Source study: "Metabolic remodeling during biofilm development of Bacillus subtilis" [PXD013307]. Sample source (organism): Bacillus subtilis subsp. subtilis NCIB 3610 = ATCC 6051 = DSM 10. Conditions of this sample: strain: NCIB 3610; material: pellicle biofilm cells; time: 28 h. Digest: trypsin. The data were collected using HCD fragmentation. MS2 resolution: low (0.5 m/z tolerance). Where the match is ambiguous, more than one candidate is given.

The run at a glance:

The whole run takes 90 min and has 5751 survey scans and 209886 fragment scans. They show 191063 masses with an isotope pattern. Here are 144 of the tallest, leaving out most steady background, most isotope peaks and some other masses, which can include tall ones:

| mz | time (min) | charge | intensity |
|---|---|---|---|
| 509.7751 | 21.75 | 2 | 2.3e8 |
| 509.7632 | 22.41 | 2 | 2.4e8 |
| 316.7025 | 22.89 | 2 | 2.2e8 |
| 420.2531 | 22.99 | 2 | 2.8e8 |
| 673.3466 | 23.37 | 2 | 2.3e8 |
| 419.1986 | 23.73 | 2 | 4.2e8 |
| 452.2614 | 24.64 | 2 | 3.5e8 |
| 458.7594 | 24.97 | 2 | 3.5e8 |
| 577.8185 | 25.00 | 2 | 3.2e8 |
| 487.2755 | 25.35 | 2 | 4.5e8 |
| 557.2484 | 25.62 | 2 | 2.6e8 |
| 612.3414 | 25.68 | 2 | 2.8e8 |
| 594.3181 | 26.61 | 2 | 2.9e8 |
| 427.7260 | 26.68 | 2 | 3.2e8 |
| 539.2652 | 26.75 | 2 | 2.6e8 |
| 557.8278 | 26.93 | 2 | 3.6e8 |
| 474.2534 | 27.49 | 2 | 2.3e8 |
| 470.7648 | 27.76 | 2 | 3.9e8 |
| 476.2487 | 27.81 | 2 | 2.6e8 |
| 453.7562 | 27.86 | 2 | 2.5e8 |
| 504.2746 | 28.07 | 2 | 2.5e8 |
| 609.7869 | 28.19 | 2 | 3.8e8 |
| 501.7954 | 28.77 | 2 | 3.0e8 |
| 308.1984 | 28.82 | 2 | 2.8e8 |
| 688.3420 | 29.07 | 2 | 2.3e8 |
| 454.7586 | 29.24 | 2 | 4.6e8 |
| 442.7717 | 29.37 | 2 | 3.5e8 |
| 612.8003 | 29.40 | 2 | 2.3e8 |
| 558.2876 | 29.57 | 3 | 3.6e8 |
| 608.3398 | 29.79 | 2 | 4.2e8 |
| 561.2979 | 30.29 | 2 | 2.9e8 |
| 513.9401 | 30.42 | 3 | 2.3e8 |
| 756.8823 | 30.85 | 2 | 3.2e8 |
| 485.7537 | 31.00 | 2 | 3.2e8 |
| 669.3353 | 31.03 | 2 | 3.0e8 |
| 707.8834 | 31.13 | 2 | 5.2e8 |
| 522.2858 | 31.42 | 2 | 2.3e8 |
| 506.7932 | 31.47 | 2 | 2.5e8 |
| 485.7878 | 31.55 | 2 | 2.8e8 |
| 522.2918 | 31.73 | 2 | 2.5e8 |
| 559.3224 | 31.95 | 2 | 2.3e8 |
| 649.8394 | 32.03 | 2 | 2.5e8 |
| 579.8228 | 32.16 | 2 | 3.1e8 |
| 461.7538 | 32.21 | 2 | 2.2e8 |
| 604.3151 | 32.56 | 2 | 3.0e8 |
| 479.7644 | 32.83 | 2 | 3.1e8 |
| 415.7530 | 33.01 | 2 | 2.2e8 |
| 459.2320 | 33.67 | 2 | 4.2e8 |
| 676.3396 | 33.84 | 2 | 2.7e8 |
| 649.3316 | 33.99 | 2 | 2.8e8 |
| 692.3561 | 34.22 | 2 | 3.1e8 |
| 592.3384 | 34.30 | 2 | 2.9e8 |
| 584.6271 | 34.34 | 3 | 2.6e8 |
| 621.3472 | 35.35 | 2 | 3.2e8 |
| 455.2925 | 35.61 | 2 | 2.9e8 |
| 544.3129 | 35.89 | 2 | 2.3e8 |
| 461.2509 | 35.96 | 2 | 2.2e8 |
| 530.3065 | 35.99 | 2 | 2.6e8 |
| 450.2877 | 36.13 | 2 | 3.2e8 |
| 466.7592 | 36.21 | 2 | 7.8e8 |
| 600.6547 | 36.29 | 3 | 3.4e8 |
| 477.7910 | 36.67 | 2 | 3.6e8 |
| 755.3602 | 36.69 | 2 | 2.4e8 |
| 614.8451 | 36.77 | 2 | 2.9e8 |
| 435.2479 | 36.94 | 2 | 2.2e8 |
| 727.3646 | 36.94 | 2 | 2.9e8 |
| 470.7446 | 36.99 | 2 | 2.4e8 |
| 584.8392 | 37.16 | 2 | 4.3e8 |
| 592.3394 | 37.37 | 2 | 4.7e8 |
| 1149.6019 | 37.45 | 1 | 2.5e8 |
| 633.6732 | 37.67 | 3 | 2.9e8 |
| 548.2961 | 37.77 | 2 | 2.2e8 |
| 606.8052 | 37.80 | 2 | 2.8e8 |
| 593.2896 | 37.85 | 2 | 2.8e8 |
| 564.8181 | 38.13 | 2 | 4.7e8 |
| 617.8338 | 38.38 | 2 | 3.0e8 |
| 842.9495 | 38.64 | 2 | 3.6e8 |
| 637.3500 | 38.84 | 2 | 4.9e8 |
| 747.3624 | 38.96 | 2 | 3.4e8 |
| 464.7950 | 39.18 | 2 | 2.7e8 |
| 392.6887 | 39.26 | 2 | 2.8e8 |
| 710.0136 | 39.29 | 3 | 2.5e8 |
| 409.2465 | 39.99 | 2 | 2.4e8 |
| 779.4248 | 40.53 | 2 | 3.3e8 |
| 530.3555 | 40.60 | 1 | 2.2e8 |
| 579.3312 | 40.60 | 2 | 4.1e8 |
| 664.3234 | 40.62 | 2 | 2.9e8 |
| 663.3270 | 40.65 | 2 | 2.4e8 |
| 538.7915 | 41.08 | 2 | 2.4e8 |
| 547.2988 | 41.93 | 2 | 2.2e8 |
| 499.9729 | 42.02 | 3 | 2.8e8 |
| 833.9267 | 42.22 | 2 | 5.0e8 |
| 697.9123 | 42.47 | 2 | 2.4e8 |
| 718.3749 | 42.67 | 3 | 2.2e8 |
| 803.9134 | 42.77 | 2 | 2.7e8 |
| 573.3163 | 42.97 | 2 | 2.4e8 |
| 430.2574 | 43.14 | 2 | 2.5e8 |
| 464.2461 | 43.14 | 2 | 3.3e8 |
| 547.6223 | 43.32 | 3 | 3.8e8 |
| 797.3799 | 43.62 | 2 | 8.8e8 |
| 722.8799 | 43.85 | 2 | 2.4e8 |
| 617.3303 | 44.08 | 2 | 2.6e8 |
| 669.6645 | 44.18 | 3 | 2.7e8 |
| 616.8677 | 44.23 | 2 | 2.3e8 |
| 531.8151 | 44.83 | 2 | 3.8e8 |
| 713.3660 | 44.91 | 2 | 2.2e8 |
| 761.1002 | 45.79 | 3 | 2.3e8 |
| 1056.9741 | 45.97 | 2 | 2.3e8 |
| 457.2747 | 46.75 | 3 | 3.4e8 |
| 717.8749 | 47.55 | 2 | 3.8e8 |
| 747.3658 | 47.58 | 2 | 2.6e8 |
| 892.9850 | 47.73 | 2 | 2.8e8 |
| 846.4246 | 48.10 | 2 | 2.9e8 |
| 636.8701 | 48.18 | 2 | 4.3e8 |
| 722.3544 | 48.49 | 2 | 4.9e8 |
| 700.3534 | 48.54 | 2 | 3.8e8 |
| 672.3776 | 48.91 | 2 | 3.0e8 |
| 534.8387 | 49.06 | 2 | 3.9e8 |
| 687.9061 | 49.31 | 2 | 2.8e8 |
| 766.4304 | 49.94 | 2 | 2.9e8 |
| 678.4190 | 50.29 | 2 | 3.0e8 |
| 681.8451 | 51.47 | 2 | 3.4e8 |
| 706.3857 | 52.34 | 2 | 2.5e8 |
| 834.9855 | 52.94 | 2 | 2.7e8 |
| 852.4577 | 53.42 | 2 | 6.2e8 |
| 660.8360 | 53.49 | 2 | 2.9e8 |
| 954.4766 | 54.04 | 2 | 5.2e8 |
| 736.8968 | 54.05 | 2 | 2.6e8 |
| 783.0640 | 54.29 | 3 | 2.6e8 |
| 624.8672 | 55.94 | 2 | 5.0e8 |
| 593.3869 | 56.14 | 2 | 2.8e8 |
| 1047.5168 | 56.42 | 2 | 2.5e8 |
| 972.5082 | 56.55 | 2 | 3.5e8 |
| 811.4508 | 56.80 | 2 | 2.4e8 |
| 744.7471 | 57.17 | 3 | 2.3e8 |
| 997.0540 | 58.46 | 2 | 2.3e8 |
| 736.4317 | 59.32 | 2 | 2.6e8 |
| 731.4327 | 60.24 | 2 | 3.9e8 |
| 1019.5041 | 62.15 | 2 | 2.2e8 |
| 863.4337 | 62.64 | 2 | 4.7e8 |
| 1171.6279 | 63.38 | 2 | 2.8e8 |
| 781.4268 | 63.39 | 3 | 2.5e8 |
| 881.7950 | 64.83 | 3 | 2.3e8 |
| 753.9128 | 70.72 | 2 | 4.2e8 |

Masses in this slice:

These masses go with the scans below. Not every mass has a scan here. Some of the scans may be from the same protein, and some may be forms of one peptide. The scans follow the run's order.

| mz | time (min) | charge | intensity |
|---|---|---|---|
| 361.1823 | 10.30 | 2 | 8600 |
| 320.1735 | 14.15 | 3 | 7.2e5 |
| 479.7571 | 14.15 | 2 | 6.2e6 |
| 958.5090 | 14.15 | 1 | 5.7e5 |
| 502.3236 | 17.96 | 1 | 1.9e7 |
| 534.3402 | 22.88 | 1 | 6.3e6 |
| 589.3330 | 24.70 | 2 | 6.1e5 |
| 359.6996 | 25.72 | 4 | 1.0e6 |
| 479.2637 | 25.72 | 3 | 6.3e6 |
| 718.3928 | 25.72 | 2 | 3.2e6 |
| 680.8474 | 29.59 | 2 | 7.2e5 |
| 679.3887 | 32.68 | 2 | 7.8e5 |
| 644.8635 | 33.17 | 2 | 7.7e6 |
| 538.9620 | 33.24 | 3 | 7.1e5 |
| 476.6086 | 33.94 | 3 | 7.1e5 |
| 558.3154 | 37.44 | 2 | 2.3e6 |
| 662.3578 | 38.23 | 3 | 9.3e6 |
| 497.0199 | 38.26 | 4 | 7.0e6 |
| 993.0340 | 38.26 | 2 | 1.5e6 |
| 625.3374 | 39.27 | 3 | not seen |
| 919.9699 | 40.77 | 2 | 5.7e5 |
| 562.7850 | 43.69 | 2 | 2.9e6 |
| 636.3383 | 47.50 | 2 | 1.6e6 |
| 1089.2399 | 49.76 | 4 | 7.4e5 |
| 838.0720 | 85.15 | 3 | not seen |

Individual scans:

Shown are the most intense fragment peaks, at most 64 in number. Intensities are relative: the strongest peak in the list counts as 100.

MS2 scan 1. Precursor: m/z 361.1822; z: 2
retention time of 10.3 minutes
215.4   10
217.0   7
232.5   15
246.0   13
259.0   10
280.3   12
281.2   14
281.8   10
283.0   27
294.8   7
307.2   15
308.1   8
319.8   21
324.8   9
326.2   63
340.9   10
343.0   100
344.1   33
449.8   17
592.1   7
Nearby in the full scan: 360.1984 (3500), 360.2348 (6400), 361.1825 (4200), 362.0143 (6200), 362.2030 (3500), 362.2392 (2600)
Assignments: nothing assigned
Candidate: unknown

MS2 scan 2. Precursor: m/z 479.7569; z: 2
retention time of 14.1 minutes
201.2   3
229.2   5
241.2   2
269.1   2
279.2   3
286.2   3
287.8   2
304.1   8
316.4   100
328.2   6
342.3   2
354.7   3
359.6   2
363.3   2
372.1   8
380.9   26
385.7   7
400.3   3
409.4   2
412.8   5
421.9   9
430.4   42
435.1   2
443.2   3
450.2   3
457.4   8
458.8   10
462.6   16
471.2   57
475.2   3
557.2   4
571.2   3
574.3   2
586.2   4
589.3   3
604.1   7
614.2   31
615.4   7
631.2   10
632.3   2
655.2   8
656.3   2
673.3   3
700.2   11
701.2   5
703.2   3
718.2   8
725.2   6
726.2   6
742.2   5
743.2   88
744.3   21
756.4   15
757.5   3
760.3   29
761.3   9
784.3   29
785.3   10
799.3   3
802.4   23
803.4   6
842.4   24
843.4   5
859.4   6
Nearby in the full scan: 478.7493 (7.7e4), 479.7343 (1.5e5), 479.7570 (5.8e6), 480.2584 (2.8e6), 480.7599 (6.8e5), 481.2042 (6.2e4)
Assignments: y2 = 304.1; y5 = 631.2; y5++ = 316.4; y6 = 760.3; y6++ = 380.9; y7 = 859.4; y7++ = 430.4; b3 = 328.2; b7 = 784.3; y3-NH3 = 443.2; y4-NH3 = 557.2; y5-NH3 = 614.2; y6-H2O = 742.2; y6-NH3 = 743.2; y7-NH3 = 842.4; y5-NH3 iso1 = 615.4; y5 iso1 = 632.3; y6-NH3 iso1 = 744.3; y6 iso1 = 761.3; b7 iso1 = 785.3; y7-NH3 iso1 = 843.4
Candidate: VVEGNRER
Chance of being right: 99%
Source protein: Large ribosomal subunit protein bL19 (rplS, O31742)

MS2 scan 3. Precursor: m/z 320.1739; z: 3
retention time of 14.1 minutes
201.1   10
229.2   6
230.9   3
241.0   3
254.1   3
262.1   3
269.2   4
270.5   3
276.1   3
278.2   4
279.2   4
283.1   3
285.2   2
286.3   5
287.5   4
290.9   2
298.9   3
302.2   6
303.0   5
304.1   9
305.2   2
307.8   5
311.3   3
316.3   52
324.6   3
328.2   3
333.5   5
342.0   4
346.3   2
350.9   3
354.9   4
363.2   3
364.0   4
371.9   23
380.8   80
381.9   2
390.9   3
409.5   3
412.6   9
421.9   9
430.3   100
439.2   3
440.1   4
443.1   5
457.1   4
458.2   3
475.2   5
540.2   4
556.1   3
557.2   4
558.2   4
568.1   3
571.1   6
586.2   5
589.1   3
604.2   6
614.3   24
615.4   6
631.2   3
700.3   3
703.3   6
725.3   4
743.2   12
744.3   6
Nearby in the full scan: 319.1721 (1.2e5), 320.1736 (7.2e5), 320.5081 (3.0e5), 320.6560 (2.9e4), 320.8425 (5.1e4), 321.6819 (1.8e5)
The same neutral mass as scan 2, in a different charge state and at about the same time. The peaks in common include that scan's y2, y5++, y6++ and y7++.
Assignments: y2 = 304.1; y5++ = 316.3; y6++ = 380.8; y7++ = 430.3; y5-NH3 = 614.3; y6-NH3 = 743.2; y6-H2O++ = 371.9; y5-NH3 iso1 = 615.4; y6-NH3 iso1 = 744.3
Candidate: VVEGNRER
Chance of being right: 99%
Source protein: Large ribosomal subunit protein bL19 (rplS, O31742)

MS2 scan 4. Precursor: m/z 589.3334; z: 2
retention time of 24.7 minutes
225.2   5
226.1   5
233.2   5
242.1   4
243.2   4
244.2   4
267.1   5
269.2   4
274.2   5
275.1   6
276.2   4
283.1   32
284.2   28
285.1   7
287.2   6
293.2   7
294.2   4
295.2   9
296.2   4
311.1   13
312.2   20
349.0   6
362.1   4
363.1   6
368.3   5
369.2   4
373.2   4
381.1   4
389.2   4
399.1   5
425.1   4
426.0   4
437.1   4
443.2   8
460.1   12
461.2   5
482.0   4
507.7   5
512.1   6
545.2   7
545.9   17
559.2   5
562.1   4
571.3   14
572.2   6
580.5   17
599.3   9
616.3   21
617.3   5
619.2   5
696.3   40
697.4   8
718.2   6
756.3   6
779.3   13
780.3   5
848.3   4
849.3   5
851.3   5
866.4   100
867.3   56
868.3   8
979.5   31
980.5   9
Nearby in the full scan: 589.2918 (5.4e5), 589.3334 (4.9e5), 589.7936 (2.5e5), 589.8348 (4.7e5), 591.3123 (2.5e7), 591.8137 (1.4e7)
Assignments: y4 = 460.1; y5 = 559.2; y6 = 616.3; y7 = 779.3; y8 = 866.4; y9 = 979.5; b2 = 312.2; b3 = 399.1; b5 = 619.2; y2-NH3 = 287.2; y4-NH3 = 443.2; y6-NH3 = 599.3; y8-H2O = 848.3; b2-NH3 = 295.2; b4-NH3 = 545.2; p-H2O++ = 580.5; y6 iso1 = 617.3; y7 iso1 = 780.3; y8 iso1 = 867.3; y9 iso1 = 980.5
Candidate: K[+70.0419]ISYGVGVER
Chance of being right: 90%
Source protein: Large ribosomal subunit protein bL19 (rplS, O31742)

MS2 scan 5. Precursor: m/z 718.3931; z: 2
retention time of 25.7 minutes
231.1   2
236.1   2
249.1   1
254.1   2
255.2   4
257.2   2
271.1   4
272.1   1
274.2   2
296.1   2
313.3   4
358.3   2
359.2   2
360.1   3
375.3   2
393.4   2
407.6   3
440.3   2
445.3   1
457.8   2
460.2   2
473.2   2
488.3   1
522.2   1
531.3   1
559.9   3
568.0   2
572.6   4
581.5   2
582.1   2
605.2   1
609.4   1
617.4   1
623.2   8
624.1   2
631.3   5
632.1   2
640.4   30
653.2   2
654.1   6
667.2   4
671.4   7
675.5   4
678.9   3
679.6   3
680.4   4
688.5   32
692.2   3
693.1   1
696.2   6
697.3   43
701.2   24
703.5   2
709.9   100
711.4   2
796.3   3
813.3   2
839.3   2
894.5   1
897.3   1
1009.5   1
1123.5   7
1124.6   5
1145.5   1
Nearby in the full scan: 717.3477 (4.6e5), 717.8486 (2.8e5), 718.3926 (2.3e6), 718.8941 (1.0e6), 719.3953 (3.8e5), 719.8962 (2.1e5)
Assignments: y2 = 274.2; y5 = 623.2; y11 = 1123.5; y12++ = 640.4; b2 = 313.3; y2-NH3 = 257.2; y3-NH3 = 358.3; b2-NH3 = 296.1; b7-NH3 = 667.2; b8-NH3 = 796.3; y5 iso1 = 624.1; y11 iso1 = 1124.6
Candidate: RRGGGISETFTVR
Chance of being right: 99%
Source protein: Large ribosomal subunit protein bL19 (rplS, O31742)

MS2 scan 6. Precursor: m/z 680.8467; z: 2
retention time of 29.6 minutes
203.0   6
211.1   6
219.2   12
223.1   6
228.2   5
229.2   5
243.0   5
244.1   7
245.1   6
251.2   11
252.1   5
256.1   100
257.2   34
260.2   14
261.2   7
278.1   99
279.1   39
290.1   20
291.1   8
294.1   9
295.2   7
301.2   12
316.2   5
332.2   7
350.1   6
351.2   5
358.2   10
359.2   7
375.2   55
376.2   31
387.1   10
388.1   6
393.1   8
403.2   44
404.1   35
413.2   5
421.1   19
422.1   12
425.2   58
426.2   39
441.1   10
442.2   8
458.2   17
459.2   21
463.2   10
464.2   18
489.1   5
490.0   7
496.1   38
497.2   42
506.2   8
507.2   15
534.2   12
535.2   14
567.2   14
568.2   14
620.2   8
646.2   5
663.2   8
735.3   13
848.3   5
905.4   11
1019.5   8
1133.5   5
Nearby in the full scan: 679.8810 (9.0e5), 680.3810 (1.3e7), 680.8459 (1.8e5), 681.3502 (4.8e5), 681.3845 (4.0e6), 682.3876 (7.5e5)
Assignments: y2 = 244.1; y3 = 301.2; y4 = 464.2; y6 = 620.2; y7 = 735.3; y8 = 848.3; y8++ = 425.2; y9 = 905.4; y10 = 1019.5; y11 = 1133.5; y11++ = 567.2; b3 = 228.2; b3-NH3 = 211.1; b6-NH3 = 496.1
Candidate: GAVNNGIDGVYGPK
Chance of being right: 90%
Source protein: N-acetylmuramoyl-L-alanine amidase XlyA (xlyA, P39800)

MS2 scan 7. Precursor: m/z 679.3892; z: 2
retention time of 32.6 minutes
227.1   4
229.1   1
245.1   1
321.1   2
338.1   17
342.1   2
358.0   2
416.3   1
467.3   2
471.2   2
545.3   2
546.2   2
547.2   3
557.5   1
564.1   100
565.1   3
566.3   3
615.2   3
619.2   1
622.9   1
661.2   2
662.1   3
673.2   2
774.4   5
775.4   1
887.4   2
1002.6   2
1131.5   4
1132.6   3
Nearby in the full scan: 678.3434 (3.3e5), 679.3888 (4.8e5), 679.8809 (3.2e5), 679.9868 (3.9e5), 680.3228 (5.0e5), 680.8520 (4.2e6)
Assignments: y3 = 416.3; y4 = 545.3; y5 = 673.2; y6 = 774.4; y8 = 1002.6; y9 = 1131.5; b2 = 227.1; b4 = 471.2; b3-H2O = 338.1; y6 iso1 = 775.4; y9 iso1 = 1132.6
Candidate: LIEDITKEQLR
Chance of being right: 99%
Source protein: Large ribosomal subunit protein bL19 (rplS, O31742)

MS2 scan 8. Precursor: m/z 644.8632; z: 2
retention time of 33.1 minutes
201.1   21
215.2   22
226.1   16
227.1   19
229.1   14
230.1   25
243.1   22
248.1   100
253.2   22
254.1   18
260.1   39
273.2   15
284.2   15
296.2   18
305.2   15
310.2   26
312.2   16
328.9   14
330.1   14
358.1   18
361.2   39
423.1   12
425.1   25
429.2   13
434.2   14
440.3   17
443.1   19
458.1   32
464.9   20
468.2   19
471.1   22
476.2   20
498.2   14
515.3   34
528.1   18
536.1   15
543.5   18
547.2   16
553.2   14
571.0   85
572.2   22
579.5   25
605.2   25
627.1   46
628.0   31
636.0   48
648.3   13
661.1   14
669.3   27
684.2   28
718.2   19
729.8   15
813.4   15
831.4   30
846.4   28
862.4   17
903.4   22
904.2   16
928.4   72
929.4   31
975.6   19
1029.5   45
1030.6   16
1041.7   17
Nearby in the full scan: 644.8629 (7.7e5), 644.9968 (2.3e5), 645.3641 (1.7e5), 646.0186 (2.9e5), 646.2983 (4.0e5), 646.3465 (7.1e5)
Assignments: y2 = 248.1; y3 = 361.2; y4 = 476.2; y5 = 605.2; y6 = 718.2; y7 = 831.4; y8 = 1029.5; y8++ = 515.3; y9++ = 579.5; b2 = 260.1; b3 = 458.1; b4 = 571.0; b5 = 684.2; b6 = 813.4; b7 = 928.4; b2-NH3 = 243.1; b3-H2O = 440.3; b4-H2O = 553.2; p-H2O++ = 636.0; b4 iso1 = 572.2; b7 iso1 = 929.4; y8 iso1 = 1030.6
Candidate: MQK[+70.0419]LIEDITK
Chance of being right: 90%
Source protein: Large ribosomal subunit protein bL19 (rplS, O31742)

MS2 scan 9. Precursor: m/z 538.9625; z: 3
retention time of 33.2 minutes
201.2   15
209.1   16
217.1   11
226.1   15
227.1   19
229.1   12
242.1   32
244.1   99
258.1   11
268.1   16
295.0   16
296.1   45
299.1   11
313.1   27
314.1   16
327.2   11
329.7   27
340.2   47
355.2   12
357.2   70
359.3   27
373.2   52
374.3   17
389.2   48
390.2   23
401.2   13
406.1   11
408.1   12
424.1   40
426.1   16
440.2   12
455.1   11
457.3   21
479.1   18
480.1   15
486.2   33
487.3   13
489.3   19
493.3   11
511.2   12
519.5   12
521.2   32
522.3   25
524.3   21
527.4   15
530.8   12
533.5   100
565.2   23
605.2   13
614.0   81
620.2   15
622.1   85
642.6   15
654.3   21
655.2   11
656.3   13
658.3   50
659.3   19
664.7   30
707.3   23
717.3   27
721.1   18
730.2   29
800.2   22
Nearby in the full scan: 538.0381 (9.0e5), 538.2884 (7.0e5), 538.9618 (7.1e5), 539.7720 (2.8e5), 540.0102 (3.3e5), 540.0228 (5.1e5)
Assignments: y3 = 389.2; y6 = 658.3; y11++ = 622.1; b2 = 258.1; b3 = 373.2; b4 = 486.2; b6 = 654.3; b7++ = 401.2; b11++ = 614.0; b12++ = 664.7; b3-H2O = 355.2; y10++ or b5-H2O = 565.2; b13++ or y13-H2O++ = 721.1; b3 iso1 = 374.3; b4 iso1 = 487.3; b6 iso1 = 655.2; y6 iso1 = 659.3
Candidate: RTDLPAFRPGDTLR
Chance of being right: 99%
Source protein: Large ribosomal subunit protein bL19 (rplS, O31742)

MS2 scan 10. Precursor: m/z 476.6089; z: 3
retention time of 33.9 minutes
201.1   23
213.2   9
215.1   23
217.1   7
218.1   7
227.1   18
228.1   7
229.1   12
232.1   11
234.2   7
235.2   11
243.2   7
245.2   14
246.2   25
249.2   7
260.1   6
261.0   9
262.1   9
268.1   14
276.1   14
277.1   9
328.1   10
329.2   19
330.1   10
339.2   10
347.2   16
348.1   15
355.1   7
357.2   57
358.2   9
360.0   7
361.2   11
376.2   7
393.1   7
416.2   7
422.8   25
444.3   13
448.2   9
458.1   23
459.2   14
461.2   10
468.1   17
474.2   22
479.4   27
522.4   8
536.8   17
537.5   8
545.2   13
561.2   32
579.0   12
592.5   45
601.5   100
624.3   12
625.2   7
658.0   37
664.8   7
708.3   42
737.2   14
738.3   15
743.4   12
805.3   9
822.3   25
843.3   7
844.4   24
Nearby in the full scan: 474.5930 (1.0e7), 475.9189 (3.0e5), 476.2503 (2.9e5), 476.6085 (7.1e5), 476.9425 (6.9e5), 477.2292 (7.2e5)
Compared with scan 7, the neutral mass is about 70.04 Da heavier. Recurring here: that scan's b2, y3 and y4. Shifted by that mass: scan 7's y5 to 743.4, y6 to 844.4.
Assignments: y3 = 416.2; y4 = 545.2; y5 = 743.4; y6 = 844.4; y6++ = 422.8; y7++ = 479.4; y8++ = 536.8; y9++ = 601.5; y10++ = 658.0; b2 = 227.1; y9-H2O++ = 592.5
Candidate: LIEDITK[+70.0419]EQLR
Chance of being right: 55%
Source protein: Large ribosomal subunit protein bL19 (rplS, O31742), if the peptide is right

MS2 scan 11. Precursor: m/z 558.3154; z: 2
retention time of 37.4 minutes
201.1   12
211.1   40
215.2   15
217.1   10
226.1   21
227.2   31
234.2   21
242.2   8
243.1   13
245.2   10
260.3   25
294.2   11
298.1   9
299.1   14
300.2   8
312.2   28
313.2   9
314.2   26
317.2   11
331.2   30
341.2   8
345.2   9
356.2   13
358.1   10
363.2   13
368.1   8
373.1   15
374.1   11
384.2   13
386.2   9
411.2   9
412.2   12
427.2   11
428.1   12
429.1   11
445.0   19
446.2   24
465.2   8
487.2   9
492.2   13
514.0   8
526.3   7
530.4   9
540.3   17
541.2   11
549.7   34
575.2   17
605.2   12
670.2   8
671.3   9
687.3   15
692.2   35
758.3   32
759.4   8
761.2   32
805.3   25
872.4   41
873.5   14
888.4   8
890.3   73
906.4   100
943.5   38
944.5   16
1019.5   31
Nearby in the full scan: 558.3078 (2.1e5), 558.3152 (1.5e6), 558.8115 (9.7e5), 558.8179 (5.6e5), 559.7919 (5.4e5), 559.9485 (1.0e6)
Assignments: y2 = 260.3; y3 = 373.1; y5 = 687.3; y6 = 758.3; y7 = 872.4; y8 = 943.5; b4 = 358.1; y2-H2O = 242.2; y2-NH3 = 243.1; y3-NH3 = 356.2; y5-NH3 = 670.2; b3-H2O = 226.1; b5-H2O = 411.2; b5-NH3 = 412.2; y6 iso1 = 759.4; y7 iso1 = 873.5; y8 iso1 = 944.5
Candidate: ATANAQWLIK
Chance of being right: 95%
Source protein: N-acetylmuramoyl-L-alanine amidase XlyA (xlyA, P39800)

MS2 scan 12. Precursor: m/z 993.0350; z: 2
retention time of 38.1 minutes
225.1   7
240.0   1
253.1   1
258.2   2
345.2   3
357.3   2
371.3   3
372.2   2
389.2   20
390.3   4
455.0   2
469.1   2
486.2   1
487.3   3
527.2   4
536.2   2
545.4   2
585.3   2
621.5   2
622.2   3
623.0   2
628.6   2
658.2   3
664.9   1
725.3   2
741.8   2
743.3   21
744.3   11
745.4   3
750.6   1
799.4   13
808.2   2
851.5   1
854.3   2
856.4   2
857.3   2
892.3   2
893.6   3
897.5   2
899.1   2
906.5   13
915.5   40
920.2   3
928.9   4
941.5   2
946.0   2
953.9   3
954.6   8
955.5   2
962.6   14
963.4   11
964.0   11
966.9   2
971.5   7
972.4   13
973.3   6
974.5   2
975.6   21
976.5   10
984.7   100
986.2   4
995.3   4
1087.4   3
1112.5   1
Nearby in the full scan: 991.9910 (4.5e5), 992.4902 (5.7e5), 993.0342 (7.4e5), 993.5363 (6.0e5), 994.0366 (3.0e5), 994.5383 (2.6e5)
Against scan 9, the neutral mass is about 370.19 Da heavier. The peaks in common include that scan's y3 and y6. Shifted by that mass: that scan's b3 to 743.3 (b6 here).
Assignments: y3 = 389.2; y6 = 658.2; b2 = 258.2; b4 = 527.2; b6 = 743.3; y4-NH3 = 487.3; b6-H2O = 725.3; y3 iso1 = 390.3; b6 iso1 = 744.3
Candidate: EQLRTDLPAFRPGDTLR
Chance of being right: 99%
Source protein: Large ribosomal subunit protein bL19 (rplS, O31742)

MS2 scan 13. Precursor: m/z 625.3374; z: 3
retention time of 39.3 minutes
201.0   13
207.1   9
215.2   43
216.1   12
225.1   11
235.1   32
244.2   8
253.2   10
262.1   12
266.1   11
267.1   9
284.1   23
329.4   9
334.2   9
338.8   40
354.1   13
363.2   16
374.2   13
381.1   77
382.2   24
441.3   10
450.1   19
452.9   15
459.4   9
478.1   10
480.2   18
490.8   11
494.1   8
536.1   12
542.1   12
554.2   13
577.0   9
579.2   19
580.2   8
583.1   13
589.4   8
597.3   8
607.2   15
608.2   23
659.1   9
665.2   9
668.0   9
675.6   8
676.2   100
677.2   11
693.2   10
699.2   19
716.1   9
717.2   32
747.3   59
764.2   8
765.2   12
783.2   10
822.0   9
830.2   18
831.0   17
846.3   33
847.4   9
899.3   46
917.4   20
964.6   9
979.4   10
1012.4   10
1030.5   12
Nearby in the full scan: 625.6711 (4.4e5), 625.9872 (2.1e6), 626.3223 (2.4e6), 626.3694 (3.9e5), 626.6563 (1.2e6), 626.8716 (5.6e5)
Assignments: y2 = 284.1; y3 = 381.1; y4 = 480.2; y5 = 579.2; y6 = 693.2; y9 = 964.6; y14++ = 765.2; b2 = 215.2; b14++ = 747.3; y2-H2O = 266.1; y3-H2O = 363.2; b6-H2O or y12++ = 665.2; y3 iso1 = 382.2; y5 iso1 = 580.2
Candidate: TLMAEHNISLANVVPHK
Chance of being right: 99%
Source protein: N-acetylmuramoyl-L-alanine amidase XlyA (xlyA, P39800)

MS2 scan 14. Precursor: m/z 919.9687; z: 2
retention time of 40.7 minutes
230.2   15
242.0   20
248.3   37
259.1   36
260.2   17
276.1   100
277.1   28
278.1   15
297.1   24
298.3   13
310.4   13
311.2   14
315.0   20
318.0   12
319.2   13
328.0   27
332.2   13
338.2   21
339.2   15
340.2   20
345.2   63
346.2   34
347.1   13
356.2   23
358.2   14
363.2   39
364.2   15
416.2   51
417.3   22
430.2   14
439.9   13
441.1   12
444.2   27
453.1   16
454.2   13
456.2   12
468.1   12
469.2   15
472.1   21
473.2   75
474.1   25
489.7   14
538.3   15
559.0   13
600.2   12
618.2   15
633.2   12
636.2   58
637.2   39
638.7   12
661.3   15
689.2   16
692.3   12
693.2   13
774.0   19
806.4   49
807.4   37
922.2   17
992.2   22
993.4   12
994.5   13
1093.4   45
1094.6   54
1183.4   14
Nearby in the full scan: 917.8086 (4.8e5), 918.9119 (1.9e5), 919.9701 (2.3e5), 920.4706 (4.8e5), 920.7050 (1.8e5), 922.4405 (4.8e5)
Assignments: y3 = 319.2; y4 = 416.2; y5 = 473.2; y6 = 636.2; y8 = 806.4; y11 = 1093.4; b2 = 276.1; b3 = 363.2; b6 = 633.2; y5-NH3 = 456.2; y6-H2O = 618.2; b2-NH3 = 259.1; b4-H2O = 444.2; y2 or a2 = 248.3; y5 iso1 = 474.1
Candidate: FQSVNGLTADGIYGPATK
Chance of being right: 99%
Source protein: N-acetylmuramoyl-L-alanine amidase XlyA (xlyA, P39800)

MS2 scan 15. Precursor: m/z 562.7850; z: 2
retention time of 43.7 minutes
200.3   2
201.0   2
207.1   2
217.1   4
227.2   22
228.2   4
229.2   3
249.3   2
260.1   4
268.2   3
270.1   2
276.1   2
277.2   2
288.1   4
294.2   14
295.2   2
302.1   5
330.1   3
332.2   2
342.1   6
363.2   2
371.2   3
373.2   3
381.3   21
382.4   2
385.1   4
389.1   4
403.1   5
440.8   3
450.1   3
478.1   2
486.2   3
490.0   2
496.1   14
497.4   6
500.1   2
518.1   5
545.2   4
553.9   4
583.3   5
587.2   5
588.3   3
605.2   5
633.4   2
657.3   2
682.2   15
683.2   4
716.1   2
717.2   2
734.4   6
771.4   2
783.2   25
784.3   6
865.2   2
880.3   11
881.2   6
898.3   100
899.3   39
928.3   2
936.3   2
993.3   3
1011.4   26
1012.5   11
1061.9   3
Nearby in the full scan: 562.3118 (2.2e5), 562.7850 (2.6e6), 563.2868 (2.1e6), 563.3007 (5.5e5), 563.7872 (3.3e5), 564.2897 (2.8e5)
Assignments: y2 = 294.2; y3 = 381.3; y4 = 496.1; y5 = 682.2; y6 = 783.2; y7 = 898.3; y8 = 1011.4; b2 = 227.2; b3 = 342.1; y2-H2O = 276.1; y2-NH3 = 277.2; y3-H2O = 363.2; y4-H2O = 478.1; y7-H2O = 880.3; y8-H2O = 993.3; y3 iso1 = 382.4; y5 iso1 = 683.2; y6 iso1 = 784.3; y7 iso1 = 899.3; y8 iso1 = 1012.5
Candidate: LLDTWDSFK
Chance of being right: 99%
Source protein: N-acetylmuramoyl-L-alanine amidase XlyA (xlyA, P39800)

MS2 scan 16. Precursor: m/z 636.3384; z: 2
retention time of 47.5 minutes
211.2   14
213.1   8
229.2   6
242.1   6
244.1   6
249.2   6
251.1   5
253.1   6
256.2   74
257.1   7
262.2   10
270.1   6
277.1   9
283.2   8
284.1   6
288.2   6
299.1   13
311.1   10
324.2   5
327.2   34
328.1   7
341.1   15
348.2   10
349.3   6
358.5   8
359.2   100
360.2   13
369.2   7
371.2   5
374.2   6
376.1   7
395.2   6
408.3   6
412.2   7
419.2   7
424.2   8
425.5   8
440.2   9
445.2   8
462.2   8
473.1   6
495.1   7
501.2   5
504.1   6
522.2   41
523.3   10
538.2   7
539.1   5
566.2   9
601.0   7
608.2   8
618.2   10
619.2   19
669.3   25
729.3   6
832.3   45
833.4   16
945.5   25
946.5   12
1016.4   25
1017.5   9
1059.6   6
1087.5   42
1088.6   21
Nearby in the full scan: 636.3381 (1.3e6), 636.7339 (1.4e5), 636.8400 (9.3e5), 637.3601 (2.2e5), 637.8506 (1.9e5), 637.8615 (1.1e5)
Assignments: y2 = 262.2; y3 = 359.2; y4 = 522.2; y5 = 669.3; y6 = 832.3; y7 = 945.5; y8 = 1016.4; y9 = 1087.5; y10++ = 601.0; b3 = 256.2; b4 = 327.2; b5 = 440.2; y2-H2O = 244.1; y3-H2O = 341.1; y4-H2O = 504.1; a4 = 299.1; y3 iso1 = 360.2; y4 iso1 = 523.3; y6 iso1 = 833.4; y7 iso1 = 946.5; y8 iso1 = 1017.5; y9 iso1 = 1088.6
Candidate: ALAALYFYPDK
Chance of being right: 99%
Source protein: N-acetylmuramoyl-L-alanine amidase XlyA (xlyA, P39800) (or a close relative)

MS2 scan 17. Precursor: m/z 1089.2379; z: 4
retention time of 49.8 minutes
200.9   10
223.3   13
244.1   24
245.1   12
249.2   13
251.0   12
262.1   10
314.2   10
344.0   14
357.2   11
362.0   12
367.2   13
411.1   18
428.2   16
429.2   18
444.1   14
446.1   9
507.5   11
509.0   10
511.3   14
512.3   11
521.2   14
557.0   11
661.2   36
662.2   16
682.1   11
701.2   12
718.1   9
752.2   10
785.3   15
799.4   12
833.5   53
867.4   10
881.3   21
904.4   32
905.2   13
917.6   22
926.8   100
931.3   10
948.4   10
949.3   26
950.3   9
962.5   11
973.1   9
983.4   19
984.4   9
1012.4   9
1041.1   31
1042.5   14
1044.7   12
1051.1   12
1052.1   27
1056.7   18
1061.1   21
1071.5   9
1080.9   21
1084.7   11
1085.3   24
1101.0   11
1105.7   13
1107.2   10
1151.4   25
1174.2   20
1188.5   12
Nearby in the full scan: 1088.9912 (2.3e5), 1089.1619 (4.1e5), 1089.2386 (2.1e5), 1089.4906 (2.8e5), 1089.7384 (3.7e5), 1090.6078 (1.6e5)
Assignments: y7 = 661.2; y9 = 833.5; y10 = 904.4; y11 = 1041.1; y18++ = 926.8; y19++ = 983.4; y20++ = 1052.1; y29+++ = 1056.7; b4 = 428.2; b4-NH3 = 411.1; y11++ or b9++ = 521.2; y7 iso1 = 662.2; y10 iso1 = 905.2
Candidate: NPDTTTSWHFTVDDTEIYQHLPLNEN[+0.9840]GWHAGDGNGSGNR
Chance of being right: 55%
Runners-up: N[+0.9840]PDTTTSWHFTVDDTEIYQHLPLNENGWHAGDGNGSGNR, 15%; NPDTTTSWHFTVDDTEIYQHLPLN[+0.9840]ENGWHAGDGNGSGNR, 15%; NPDTTTSWHFTVDDTEIYQHLPLNENGWHAGDGNGSGNR at M+1, 5%
The extra dalton could be deamidation or an isotope peak.
Source protein: N-acetylmuramoyl-L-alanine amidase XlyA (xlyA, P39800)

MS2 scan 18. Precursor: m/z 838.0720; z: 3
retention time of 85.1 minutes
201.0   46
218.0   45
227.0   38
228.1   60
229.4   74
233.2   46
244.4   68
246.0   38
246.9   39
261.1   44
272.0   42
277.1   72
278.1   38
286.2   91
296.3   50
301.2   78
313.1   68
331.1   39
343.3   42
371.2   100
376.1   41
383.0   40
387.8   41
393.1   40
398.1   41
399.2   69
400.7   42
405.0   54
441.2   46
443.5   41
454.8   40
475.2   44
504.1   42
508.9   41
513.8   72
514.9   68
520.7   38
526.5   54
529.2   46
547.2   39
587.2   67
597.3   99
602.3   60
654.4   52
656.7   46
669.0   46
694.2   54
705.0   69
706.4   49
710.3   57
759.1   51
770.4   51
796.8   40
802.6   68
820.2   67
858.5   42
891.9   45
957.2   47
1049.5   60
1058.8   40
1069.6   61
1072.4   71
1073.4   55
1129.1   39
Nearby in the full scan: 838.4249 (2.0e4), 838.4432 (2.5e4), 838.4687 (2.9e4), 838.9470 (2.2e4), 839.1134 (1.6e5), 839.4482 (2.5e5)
Assignments: nothing assigned
Candidate: none found

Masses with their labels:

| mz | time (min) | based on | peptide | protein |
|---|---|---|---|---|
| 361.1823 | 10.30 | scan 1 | unassigned | - |
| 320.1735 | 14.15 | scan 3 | VVEGNRER | rplS |
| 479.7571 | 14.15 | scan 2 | VVEGNRER | rplS |
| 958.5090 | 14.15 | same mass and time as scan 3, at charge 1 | VVEGNRER | rplS |
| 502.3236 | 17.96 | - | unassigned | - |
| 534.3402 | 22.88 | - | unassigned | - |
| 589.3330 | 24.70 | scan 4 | K[+70.0419]ISYGVGVER | rplS |
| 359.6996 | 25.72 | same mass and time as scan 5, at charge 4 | RRGGGISETFTVR | rplS |
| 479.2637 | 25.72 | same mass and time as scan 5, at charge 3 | RRGGGISETFTVR | rplS |
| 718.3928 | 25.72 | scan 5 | RRGGGISETFTVR | rplS |
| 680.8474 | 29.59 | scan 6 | GAVNNGIDGVYGPK | xlyA |
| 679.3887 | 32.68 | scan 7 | LIEDITKEQLR | rplS |
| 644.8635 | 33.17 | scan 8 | MQK[+70.0419]LIEDITK | rplS |
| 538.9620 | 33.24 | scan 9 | RTDLPAFRPGDTLR | rplS |
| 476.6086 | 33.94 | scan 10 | LIEDITK[+70.0419]EQLR (uncertain) | rplS, if the peptide is right |
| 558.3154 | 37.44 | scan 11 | ATANAQWLIK | xlyA |
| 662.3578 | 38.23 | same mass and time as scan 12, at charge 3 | EQLRTDLPAFRPGDTLR | rplS |
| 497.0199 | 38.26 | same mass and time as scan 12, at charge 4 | EQLRTDLPAFRPGDTLR | rplS |
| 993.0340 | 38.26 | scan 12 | EQLRTDLPAFRPGDTLR | rplS |
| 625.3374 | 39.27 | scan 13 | TLMAEHNISLANVVPHK | xlyA |
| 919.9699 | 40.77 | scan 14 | FQSVNGLTADGIYGPATK | xlyA |
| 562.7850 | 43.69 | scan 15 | LLDTWDSFK | xlyA |
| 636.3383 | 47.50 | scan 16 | ALAALYFYPDK | xlyA (or a close relative) |
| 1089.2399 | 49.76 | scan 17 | NPDTTTSWHFTVDDTEIYQHLPLNEN[+0.9840]GWHAGDGNGSGNR (uncertain) | xlyA |
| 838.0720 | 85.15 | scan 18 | unassigned | - |

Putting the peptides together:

- Scans 2, 3, 4, 5, 7, 8, 9 and 12: 7 peptides of Large ribosomal subunit protein bL19 (rplS, O31742). These scans cover residues 1-27, 32-39 and 50-72 of its 115 residues. Scan 10 may belong here too.
- Scans 6, 11, 13, 14, 15, 16 and 17: 7 peptides of N-acetylmuramoyl-L-alanine amidase XlyA (xlyA, P39800). These scans cover residues 49-87, 105-131, 142-150, 240-264 and 272-289 of its 297 residues. 1 of the peptides could also come from a close relative.